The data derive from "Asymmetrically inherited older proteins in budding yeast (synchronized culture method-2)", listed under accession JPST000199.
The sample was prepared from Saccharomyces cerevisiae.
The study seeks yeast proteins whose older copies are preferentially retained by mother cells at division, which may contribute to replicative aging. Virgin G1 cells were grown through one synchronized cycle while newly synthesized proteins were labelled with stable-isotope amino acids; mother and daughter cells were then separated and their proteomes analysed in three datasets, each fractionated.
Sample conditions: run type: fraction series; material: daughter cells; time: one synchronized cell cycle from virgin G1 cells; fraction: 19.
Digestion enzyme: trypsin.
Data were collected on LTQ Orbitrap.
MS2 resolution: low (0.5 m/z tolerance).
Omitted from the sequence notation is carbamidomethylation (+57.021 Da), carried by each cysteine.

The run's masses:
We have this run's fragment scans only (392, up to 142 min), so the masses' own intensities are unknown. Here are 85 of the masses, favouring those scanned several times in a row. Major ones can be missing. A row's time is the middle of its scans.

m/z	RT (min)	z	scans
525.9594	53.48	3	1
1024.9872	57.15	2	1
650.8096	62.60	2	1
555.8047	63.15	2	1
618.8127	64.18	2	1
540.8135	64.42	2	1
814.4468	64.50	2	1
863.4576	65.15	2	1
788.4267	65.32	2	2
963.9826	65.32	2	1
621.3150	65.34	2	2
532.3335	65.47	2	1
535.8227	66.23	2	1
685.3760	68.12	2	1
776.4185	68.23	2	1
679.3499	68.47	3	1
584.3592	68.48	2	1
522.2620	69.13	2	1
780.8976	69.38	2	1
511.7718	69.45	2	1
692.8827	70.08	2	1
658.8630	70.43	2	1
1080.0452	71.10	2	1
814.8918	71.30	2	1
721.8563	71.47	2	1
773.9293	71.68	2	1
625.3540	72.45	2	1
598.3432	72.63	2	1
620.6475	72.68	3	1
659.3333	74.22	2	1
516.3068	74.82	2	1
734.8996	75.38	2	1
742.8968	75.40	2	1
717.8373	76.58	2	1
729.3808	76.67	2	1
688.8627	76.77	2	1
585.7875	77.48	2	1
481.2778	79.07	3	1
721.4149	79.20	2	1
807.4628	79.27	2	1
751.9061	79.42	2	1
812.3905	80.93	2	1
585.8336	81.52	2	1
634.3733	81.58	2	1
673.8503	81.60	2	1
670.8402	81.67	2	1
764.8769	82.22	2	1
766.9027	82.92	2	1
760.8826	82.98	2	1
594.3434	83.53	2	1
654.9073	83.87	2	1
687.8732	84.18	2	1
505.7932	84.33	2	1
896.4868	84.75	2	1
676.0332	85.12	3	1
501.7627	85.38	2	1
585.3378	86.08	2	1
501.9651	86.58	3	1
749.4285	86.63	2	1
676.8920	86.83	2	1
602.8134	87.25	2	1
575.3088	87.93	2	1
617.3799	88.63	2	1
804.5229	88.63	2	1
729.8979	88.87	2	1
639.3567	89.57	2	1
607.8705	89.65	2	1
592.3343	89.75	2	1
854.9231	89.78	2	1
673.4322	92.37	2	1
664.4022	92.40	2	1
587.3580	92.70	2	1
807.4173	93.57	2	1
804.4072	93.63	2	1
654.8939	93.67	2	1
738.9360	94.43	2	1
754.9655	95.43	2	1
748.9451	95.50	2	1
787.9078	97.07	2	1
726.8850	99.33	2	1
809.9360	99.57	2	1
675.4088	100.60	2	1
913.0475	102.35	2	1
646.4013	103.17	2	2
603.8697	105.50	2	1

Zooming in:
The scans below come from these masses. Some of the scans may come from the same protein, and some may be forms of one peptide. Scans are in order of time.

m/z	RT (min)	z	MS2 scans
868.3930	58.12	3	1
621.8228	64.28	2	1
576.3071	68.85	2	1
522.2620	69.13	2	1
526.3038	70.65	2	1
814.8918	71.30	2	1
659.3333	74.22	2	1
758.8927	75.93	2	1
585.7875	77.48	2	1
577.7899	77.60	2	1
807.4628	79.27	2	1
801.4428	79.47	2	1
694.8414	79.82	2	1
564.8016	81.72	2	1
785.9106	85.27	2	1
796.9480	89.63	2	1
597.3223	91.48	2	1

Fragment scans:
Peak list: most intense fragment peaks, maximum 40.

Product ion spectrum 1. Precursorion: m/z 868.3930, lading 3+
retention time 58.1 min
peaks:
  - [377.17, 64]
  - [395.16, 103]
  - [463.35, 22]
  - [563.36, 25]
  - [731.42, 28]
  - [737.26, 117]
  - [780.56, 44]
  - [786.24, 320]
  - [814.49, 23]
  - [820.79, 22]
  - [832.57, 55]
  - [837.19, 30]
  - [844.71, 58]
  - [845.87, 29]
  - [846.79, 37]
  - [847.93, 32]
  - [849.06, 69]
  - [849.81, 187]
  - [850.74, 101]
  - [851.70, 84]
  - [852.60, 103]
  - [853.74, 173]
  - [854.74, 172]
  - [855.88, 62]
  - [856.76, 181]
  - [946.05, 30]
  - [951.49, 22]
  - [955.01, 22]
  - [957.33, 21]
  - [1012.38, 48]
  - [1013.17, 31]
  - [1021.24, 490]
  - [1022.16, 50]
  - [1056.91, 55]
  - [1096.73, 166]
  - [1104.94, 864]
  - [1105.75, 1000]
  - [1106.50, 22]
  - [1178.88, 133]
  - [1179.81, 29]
Peak labels: 1104.94 -> y21 2+, 1021.24 -> y19 2+, 786.24 -> y22 3+, 1178.88 -> y22 2+, 737.26 -> y21 3+, 395.16 -> b3, 377.17 -> b3-H2O, 563.36 -> b5, 463.35 -> y4
Best hit: CSFPAPSNSQIHTANSNNNVNSSR
Assignment confidence: 0.90
Source protein: Putative RNA-binding protein involved in heterochromatin assembly (NRP1, P32770)

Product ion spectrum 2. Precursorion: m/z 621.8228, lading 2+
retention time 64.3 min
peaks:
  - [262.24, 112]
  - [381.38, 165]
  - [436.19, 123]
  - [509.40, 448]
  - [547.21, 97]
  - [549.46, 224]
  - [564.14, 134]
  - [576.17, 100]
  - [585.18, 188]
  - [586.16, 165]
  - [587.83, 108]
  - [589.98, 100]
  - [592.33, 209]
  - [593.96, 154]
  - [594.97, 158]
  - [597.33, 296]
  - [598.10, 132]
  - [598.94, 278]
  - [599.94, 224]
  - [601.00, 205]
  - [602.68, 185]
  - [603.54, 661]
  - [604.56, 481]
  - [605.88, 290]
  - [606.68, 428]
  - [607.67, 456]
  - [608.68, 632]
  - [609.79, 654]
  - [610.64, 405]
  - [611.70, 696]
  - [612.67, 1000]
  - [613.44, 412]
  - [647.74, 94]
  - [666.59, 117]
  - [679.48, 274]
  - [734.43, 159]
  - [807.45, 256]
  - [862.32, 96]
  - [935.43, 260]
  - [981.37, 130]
Peak labels: 612.67 -> parent-H2O 2+, 608.68 -> y5, 509.40 -> y4, 679.48 -> y6, 935.43 -> y8, 807.45 -> y7, 381.38 -> y3, 734.43 -> b6, 564.14 -> b4, 436.19 -> b3, 547.21 -> b4-NH3, 862.32 -> b7
Best hit: CFQQAVQLSR(+6)
Assignment confidence: 0.99
Source protein: 2-hydroxyacyl-CoA lyase (PXP1, P39994)

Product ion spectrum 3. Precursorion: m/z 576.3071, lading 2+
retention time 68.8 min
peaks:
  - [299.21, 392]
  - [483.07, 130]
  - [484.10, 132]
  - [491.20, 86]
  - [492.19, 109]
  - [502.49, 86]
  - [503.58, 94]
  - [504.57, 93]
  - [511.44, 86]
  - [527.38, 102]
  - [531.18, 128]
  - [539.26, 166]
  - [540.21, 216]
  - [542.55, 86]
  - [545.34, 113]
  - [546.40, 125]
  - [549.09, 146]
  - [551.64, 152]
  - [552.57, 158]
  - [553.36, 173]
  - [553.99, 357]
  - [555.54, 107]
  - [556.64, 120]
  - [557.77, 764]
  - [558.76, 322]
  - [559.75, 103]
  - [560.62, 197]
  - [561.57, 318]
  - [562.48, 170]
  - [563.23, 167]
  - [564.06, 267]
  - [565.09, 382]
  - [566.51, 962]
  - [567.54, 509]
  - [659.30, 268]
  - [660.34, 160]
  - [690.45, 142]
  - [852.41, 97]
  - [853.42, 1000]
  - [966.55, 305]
Peak labels: 853.42 -> y7, 299.21 -> b3, 966.55 -> y8, 690.45 -> y6, 531.18 -> b5-H2O
Best hit: NAIYSLSYSK(+6)
Assignment confidence: 0.55
Other candidates: other (0.45)
Source protein: SAGA complex/transcription factor TFIID complex subunit TAF5 (TAF5, P38129), if the peptide is right

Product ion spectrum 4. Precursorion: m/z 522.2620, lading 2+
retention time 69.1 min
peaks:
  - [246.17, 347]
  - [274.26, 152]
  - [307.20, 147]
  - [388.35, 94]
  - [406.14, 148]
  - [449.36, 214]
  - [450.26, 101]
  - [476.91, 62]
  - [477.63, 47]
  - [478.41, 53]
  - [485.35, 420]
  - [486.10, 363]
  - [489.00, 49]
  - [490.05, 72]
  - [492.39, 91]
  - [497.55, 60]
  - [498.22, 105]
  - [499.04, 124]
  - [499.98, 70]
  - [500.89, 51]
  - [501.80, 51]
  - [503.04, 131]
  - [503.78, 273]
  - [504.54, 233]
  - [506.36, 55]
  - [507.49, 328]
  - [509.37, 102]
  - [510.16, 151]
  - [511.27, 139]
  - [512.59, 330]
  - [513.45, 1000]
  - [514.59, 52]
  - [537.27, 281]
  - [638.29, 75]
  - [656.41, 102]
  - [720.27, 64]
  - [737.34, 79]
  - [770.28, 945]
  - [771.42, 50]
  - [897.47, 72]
Peak labels: nothing assigned
Best hit: no reliable match

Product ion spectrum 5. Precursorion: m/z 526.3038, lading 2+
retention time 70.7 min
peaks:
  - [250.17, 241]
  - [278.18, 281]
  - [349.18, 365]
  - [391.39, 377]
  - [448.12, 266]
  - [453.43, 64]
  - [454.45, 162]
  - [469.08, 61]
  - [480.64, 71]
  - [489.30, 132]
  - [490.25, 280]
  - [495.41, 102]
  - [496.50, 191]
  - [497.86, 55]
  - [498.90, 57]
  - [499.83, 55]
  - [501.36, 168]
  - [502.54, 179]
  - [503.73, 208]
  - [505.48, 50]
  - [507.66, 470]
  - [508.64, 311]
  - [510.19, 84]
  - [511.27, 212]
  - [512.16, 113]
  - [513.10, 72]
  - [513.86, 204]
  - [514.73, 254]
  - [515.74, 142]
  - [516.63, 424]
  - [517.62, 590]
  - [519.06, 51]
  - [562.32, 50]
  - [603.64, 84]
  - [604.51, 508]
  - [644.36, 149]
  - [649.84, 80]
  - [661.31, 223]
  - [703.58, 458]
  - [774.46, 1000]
Peak labels: 774.46 -> y7, 517.62 -> parent-H2O 2+, 604.51 -> y5, 703.58 -> y6, 391.39 -> y3, 349.18 -> b3, 278.18 -> b2, 490.25 -> y4, 448.12 -> b4, 250.17 -> a2, 661.31 -> b6, 644.36 -> b6-NH3, 562.32 -> b5
Best hit: NYAVNVPLR(+6)
Assignment confidence: 0.99
Source protein: Histone deacetylase RPD3 (RPD3, P32561)

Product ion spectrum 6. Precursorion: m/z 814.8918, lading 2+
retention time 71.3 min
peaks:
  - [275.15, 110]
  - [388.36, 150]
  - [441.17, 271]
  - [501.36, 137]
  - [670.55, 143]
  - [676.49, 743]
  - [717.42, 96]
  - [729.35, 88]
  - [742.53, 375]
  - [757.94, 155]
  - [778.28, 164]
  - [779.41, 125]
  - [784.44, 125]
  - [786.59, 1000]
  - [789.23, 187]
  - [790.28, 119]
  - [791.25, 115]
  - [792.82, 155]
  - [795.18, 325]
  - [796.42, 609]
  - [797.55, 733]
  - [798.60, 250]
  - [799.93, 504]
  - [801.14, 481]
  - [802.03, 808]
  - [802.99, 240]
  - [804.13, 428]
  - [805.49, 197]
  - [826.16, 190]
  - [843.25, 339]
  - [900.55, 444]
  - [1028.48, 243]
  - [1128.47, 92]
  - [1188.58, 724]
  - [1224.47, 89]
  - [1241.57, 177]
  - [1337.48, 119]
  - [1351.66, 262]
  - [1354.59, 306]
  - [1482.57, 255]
Peak labels: 786.59 -> y7, 676.49 -> y11 2+, 1188.58 -> y10, 900.55 -> y8, 843.25 -> b6, 1354.59 -> b11, 441.17 -> b3, 1351.66 -> y11, 1482.57 -> b12, 1028.48 -> y9, 1241.57 -> b10, 757.94 -> y12 2+, 388.36 -> y3, 501.36 -> y4, 1337.48 -> b11-NH3, 275.15 -> y2, 1128.47 -> b9, 1224.47 -> b10-NH3, 729.35 -> b5
Best hit: NYYCQNPSTLIQK
Assignment confidence: 0.99
Source protein: Cyclin CCL1 (CCL1, P37366)

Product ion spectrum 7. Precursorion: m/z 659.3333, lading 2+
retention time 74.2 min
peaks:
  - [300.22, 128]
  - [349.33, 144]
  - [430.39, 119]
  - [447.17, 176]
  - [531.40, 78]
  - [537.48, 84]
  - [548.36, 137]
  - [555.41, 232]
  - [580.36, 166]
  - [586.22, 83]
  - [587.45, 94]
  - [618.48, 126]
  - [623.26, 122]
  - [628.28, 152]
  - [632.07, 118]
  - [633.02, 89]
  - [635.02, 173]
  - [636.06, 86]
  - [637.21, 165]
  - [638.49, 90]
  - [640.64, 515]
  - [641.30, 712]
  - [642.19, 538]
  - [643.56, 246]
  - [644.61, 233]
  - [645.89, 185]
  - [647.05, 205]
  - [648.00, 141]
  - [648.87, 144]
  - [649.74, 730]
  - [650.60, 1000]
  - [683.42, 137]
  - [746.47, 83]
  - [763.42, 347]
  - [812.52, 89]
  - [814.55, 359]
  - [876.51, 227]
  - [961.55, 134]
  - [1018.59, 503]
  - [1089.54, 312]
Peak labels: 650.60 -> parent-H2O 2+, 1018.59 -> y9, 814.55 -> y7, 763.42 -> b7, 1089.54 -> y10, 555.41 -> y5, 683.42 -> y6, 961.55 -> y8, 300.22 -> b3, 537.48 -> y5-H2O
Best hit: NNAGFMQSLTTK(+6)
Assignment confidence: 0.99
Source protein: Intermembrane lipid transfer protein VPS13 (VPS13, Q07878)

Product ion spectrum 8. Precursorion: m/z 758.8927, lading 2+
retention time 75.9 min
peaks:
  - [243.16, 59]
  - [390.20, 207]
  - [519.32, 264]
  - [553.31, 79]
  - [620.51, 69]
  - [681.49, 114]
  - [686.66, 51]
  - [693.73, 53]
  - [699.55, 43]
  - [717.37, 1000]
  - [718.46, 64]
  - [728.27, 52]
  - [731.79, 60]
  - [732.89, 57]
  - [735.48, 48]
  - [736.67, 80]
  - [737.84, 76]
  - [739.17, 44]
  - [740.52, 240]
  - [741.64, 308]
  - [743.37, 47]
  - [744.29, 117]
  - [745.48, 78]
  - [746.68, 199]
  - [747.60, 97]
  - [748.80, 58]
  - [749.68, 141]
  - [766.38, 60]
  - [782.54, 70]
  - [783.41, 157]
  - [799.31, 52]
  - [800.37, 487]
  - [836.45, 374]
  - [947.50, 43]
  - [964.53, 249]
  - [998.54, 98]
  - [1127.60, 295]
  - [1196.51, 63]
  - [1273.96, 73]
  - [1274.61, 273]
Peak labels: 836.45 -> y8, 1127.60 -> y10, 1274.61 -> y11, 964.53 -> y9, 390.20 -> b3, 749.68 -> parent-H2O 2+, 681.49 -> b5, 553.31 -> b4, 766.38 -> a6, 243.16 -> b2, 947.50 -> y9-NH3
Best hit: NQFYQLPTPTSSK(+6)
Assignment confidence: 0.75
Other candidates: other (0.25)
Source protein: Pheromone alpha factor receptor (STE2, D6VTK4), if the peptide is right

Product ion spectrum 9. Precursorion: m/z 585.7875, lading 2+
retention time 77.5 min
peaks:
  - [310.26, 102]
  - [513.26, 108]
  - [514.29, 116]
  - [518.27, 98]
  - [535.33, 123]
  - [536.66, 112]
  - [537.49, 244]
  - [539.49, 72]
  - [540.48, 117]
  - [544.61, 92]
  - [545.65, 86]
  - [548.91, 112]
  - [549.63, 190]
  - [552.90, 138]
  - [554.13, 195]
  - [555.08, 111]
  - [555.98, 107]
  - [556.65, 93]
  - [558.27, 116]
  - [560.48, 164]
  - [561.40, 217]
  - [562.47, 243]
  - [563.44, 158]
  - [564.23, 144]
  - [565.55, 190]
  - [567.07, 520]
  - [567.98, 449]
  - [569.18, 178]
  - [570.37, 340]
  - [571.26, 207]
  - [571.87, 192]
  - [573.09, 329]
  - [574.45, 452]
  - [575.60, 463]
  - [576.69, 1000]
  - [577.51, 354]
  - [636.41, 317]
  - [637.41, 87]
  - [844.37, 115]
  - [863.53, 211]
Peak labels: 576.69 -> parent-H2O 2+, 636.41 -> y5, 537.49 -> y4, 863.53 -> y7, 535.33 -> b4, 844.37 -> b7-NH3, 310.26 -> y2, 518.27 -> b4-NH3, 637.41 -> y5 iso1
Best hit: CM(ox)NIVNIYK
Assignment confidence: 0.95
Source protein: Carbamoyl phosphate synthase arginine-specific large chain (CPA2, P03965)

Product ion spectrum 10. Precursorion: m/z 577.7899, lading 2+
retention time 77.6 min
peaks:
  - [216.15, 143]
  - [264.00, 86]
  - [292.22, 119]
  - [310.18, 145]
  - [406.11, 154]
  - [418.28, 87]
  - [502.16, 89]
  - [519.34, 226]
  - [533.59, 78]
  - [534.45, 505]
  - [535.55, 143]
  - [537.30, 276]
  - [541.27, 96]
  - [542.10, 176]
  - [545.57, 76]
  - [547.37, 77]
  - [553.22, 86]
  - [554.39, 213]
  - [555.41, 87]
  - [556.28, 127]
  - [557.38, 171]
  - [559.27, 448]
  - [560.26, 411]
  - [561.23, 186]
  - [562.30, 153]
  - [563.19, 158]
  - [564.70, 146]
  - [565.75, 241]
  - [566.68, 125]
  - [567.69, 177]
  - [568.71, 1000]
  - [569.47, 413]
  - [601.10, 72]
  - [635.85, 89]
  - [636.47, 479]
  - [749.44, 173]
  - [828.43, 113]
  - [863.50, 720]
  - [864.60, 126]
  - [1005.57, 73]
Relative to scan 9, the neutral mass is about 16.00 Da lighter. Shared peaks include scan 9's y2, y4, y5 and y7.
Peak labels: 568.71 -> parent-H2O 2+, 863.50 -> y7, 636.47 -> y5, 537.30 -> y4, 519.34 -> b4 or y4-H2O, 749.44 -> y6, 406.11 -> b3, 310.18 -> y2, 864.60 -> y7 iso1, 292.22 -> b2 or y2-H2O, 828.43 -> b7-NH3, 502.16 -> b4-NH3, 264.00 -> a2, 601.10 -> b5-NH3
Best hit: CMNIVNIYK
Assignment confidence: 0.99
Source protein: Carbamoyl phosphate synthase arginine-specific large chain (CPA2, P03965)

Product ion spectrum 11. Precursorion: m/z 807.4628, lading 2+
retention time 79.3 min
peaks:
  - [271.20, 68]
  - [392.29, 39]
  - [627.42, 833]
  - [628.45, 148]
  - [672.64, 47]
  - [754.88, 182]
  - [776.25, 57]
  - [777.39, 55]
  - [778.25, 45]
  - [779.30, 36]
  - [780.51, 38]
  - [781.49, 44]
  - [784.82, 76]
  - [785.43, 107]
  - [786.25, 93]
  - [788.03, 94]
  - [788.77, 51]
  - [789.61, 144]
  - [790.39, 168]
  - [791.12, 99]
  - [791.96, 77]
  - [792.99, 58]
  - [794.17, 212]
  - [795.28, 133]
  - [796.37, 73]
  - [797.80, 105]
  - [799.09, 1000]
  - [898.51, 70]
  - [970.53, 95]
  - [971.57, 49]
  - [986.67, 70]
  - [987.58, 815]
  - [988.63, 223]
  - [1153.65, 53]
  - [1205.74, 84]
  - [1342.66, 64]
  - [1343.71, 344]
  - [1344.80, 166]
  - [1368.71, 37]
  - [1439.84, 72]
Peak labels: 627.42 -> y5, 987.58 -> b9, 988.63 -> b9 iso1, 628.45 -> y5 iso1, 970.53 -> b9-NH3, 898.51 -> y8, 971.57 -> b9-NH3 iso1, 781.49 -> y7-H2O
Best hit: NR(+6)PTLQVGDLVYAR(+6)
Assignment confidence: 0.35
Other candidates: other (0.65)
Source protein: Exosome complex component RRP40 (RRP40, Q08285), if the peptide is right

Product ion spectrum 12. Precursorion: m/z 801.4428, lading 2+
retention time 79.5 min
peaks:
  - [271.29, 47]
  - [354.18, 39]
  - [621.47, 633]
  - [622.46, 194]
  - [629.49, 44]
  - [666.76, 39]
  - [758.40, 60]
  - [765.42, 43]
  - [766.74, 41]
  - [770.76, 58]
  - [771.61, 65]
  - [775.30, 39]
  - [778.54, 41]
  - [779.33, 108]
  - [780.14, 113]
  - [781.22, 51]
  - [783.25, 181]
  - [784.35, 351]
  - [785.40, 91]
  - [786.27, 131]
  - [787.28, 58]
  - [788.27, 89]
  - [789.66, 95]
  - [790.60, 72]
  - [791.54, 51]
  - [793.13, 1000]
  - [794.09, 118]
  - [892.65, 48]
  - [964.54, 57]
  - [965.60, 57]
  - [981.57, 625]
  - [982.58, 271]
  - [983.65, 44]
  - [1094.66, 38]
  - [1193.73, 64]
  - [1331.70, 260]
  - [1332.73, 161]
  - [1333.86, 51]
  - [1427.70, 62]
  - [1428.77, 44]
Peak labels: 621.47 -> y5, 981.57 -> b9, 982.58 -> b9 iso1, 1331.70 -> y12, 622.46 -> y5 iso1, 1332.73 -> y12 iso1, 1193.73 -> b11, 1427.70 -> b13, 964.54 -> b9-NH3, 892.65 -> y8, 271.29 -> b2, 1428.77 -> b13 iso1, 775.30 -> y7-H2O, 1094.66 -> b10
Best hit: NRPTLQVGDLVYAR
Assignment confidence: 0.99
Source protein: Exosome complex component RRP40 (RRP40, Q08285)

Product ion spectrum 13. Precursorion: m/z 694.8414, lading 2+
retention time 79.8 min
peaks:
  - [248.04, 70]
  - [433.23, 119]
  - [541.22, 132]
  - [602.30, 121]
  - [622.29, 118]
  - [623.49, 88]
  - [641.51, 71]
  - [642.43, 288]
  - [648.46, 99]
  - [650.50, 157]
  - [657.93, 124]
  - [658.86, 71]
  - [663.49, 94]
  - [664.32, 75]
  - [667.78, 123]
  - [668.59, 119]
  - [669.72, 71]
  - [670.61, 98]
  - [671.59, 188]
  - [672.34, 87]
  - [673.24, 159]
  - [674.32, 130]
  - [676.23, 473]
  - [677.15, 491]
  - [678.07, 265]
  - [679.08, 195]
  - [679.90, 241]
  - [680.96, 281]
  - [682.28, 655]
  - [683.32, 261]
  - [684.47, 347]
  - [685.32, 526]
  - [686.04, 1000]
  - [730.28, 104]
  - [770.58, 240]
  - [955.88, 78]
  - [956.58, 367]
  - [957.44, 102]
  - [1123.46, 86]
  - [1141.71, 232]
Peak labels: 686.04 -> parent-H2O 2+, 956.58 -> y7, 642.43 -> y5, 770.58 -> y6, 1141.71 -> y9, 602.30 -> b5-NH3, 433.23 -> b4, 730.28 -> b6-NH3, 957.44 -> y7 iso1, 1123.46 -> b9, 248.04 -> b2
Best hit: CSGQWQTFQLK(+6)
Assignment confidence: 0.99
Source protein: Protein adenylyltransferase SelO, mitochondrial (FMP40, Q08968)

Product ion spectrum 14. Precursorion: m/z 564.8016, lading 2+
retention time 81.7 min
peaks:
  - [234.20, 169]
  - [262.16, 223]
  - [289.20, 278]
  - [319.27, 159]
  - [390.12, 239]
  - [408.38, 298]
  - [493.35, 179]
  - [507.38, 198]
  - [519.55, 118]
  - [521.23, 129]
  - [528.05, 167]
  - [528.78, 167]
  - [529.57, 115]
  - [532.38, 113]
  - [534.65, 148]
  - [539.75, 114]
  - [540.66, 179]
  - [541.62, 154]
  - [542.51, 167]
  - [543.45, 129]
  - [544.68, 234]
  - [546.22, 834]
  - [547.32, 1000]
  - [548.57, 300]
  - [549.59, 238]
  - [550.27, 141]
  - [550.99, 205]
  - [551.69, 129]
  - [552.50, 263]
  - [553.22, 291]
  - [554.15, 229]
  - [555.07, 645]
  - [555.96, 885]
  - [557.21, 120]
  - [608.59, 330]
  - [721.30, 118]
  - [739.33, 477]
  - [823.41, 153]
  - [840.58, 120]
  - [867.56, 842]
Peak labels: 555.96 -> parent-H2O 2+, 867.56 -> y9, 739.33 -> y7, 608.59 -> y6, 408.38 -> y4, 390.12 -> b4, 262.16 -> b2, 507.38 -> y5, 234.20 -> a2, 319.27 -> b3, 521.23 -> b5, 721.30 -> b7
Best hit: NFGAMTVLGGR(+6)
Assignment confidence: 0.99
Source protein: Zinc-regulated GTPase metalloprotein activator 1 (ZNG1, P53729)

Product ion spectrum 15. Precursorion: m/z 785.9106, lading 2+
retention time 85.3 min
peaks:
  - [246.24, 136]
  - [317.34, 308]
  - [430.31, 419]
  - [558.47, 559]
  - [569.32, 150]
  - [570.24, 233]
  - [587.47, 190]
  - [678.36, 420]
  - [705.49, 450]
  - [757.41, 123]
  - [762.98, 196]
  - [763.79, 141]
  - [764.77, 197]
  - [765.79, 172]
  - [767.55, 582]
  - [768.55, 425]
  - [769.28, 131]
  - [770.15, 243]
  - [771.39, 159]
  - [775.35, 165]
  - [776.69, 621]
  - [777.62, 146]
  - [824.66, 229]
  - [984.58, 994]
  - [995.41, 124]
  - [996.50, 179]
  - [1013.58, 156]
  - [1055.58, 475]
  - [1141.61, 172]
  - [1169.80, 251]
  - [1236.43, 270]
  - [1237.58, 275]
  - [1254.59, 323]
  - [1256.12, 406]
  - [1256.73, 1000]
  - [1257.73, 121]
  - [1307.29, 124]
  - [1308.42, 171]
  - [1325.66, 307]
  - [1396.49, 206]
Peak labels: 1256.73 -> y11, 984.58 -> y8, 776.69 -> parent-H2O 2+, 1055.58 -> y9, 678.36 -> y12 2+, 1169.80 -> y10, 570.24 -> b6-NH3, 824.66 -> y7, 587.47 -> b6, 569.32 -> b6-H2O, 1257.73 -> y11 iso1
Best hit: NTVSNACLFQIAAR(+6)
Assignment confidence: 0.90
Source protein: Mannan endo-1,6-alpha-mannosidase DFG5 (DFG5, Q05031)

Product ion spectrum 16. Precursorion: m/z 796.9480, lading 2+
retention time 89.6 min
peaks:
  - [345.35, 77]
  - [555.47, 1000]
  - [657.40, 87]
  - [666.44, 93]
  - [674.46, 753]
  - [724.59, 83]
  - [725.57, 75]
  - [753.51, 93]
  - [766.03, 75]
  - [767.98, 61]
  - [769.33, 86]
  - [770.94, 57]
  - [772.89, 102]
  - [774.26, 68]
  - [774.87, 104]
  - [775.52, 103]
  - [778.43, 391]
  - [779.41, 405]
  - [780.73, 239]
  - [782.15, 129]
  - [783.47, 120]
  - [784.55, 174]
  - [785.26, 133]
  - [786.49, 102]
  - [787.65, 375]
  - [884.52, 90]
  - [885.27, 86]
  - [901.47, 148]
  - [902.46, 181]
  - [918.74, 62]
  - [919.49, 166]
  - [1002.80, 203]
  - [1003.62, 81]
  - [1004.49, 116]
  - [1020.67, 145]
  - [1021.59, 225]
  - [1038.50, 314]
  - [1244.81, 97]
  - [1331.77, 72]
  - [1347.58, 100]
Peak labels: 674.46 -> y6, 787.65 -> y7, 1002.80 -> y9, 902.46 -> b8-NH3, 919.49 -> b8, 901.47 -> b8-H2O or y8, 1244.81 -> y11, 666.44 -> y12 2+, 657.40 -> y6-NH3 or y12-H2O 2+, 1003.62 -> y9 iso1, 1331.77 -> y12
Best hit: NFSNQTNILPIVAR(+6)
Assignment confidence: 0.90
Source protein: Exoribonuclease II, mitochondrial (DSS1, P39112)

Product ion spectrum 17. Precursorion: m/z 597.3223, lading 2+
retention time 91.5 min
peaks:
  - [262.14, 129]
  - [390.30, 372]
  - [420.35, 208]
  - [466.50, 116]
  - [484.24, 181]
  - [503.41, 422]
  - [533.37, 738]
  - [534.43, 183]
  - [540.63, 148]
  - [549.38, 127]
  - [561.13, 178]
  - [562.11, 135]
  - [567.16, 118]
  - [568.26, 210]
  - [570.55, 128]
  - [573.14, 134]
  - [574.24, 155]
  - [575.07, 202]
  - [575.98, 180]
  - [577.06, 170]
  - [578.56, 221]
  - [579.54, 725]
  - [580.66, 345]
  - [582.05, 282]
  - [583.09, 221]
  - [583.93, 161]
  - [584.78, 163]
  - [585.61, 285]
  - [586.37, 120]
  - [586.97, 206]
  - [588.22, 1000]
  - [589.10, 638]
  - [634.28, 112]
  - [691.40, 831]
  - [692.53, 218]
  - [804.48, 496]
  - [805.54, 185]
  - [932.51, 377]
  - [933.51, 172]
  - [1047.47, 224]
Peak labels: 588.22 -> parent-H2O 2+, 691.40 -> y6, 533.37 -> y4, 804.48 -> y7, 503.41 -> b4, 932.51 -> y8, 390.30 -> b3, 1047.47 -> b9, 692.53 -> y6 iso1, 420.35 -> y3, 805.54 -> y7 iso1, 534.43 -> y4 iso1, 933.51 -> y8 iso1, 540.63 -> y9 2+, 262.14 -> b2, 634.28 -> y5
Best hit: NFQIGTICIK
Assignment confidence: 0.99
Source protein: Inhibitory regulator protein BUD2/CLA2 (BUD2, P33314)

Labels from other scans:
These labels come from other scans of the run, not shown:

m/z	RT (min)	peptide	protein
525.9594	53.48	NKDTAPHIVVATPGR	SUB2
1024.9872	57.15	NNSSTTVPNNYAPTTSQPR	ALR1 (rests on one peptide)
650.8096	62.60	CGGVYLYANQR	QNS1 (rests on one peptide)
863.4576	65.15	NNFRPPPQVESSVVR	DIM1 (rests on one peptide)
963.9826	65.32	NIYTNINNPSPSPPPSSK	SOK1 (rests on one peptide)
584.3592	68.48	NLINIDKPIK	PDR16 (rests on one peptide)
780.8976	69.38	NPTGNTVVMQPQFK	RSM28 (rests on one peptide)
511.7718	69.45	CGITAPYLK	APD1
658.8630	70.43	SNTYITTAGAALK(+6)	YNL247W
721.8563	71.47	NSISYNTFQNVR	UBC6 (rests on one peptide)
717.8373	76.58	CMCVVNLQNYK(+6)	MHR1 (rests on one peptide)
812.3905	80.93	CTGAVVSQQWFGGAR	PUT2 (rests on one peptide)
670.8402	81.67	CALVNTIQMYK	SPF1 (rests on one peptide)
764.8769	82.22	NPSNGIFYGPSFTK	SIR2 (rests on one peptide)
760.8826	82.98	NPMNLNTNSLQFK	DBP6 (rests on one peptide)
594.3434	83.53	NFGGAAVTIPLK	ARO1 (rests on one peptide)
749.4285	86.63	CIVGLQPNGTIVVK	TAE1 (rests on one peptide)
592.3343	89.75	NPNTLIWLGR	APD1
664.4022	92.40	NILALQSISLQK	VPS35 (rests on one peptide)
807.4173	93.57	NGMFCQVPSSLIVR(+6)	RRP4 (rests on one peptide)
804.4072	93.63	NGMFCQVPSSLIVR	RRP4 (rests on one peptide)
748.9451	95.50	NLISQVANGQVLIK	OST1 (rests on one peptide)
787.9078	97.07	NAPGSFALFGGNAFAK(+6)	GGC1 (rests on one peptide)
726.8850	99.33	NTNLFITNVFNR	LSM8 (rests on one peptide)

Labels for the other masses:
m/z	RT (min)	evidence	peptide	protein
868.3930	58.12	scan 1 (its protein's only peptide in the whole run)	CSFPAPSNSQIHTANSNNNVNSSR	NRP1 (rests on one peptide)
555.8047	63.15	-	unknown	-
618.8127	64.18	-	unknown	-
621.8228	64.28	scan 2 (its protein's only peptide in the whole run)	CFQQAVQLSR(+6)	PXP1 (rests on one peptide)
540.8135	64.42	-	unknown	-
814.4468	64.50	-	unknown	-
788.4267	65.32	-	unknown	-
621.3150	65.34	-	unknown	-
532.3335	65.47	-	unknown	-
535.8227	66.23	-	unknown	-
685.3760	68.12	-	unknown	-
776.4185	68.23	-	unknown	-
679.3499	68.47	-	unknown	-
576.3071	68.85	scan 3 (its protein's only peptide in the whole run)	NAIYSLSYSK(+6) (uncertain)	TAF5, if the peptide is right (rests on one peptide)
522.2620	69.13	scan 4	unknown	-
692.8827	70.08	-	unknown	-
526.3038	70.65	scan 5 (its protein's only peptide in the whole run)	NYAVNVPLR(+6)	RPD3 (rests on one peptide)
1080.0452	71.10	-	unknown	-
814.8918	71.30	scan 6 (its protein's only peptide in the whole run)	NYYCQNPSTLIQK	CCL1 (rests on one peptide)
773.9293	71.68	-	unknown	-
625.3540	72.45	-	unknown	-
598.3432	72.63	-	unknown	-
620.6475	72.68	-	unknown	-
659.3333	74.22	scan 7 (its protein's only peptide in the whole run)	NNAGFMQSLTTK(+6)	VPS13 (rests on one peptide)
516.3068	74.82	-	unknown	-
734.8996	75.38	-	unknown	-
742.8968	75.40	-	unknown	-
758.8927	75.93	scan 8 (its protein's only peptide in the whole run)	NQFYQLPTPTSSK(+6) (uncertain)	STE2, if the peptide is right (rests on one peptide)
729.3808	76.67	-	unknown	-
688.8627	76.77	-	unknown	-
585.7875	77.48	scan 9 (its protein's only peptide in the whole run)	CM(ox)NIVNIYK	CPA2 (rests on one peptide)
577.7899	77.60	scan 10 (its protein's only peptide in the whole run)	CMNIVNIYK	CPA2 (rests on one peptide)
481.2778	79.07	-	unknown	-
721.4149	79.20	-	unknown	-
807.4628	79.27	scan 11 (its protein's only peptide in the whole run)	NR(+6)PTLQVGDLVYAR(+6) (only a guess)	RRP40, if the peptide is right (rests on one peptide)
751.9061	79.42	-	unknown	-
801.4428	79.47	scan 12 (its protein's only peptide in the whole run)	NRPTLQVGDLVYAR	RRP40 (rests on one peptide)
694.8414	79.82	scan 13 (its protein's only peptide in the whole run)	CSGQWQTFQLK(+6)	FMP40 (rests on one peptide)
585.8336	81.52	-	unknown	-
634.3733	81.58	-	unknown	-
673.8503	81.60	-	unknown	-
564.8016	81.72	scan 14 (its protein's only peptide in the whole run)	NFGAMTVLGGR(+6)	ZNG1 (rests on one peptide)
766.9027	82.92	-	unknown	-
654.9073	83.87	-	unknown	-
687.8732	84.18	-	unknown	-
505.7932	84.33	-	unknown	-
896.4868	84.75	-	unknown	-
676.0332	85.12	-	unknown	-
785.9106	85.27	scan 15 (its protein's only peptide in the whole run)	NTVSNACLFQIAAR(+6)	DFG5 (rests on one peptide)
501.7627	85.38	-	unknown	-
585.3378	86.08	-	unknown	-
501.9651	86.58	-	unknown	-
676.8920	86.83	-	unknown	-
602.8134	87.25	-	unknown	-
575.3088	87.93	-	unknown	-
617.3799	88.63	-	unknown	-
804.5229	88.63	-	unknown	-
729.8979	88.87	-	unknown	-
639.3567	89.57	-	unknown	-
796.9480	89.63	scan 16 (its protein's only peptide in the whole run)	NFSNQTNILPIVAR(+6)	DSS1 (rests on one peptide)
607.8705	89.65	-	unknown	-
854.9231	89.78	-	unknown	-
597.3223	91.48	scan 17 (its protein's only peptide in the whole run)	NFQIGTICIK	BUD2 (rests on one peptide)
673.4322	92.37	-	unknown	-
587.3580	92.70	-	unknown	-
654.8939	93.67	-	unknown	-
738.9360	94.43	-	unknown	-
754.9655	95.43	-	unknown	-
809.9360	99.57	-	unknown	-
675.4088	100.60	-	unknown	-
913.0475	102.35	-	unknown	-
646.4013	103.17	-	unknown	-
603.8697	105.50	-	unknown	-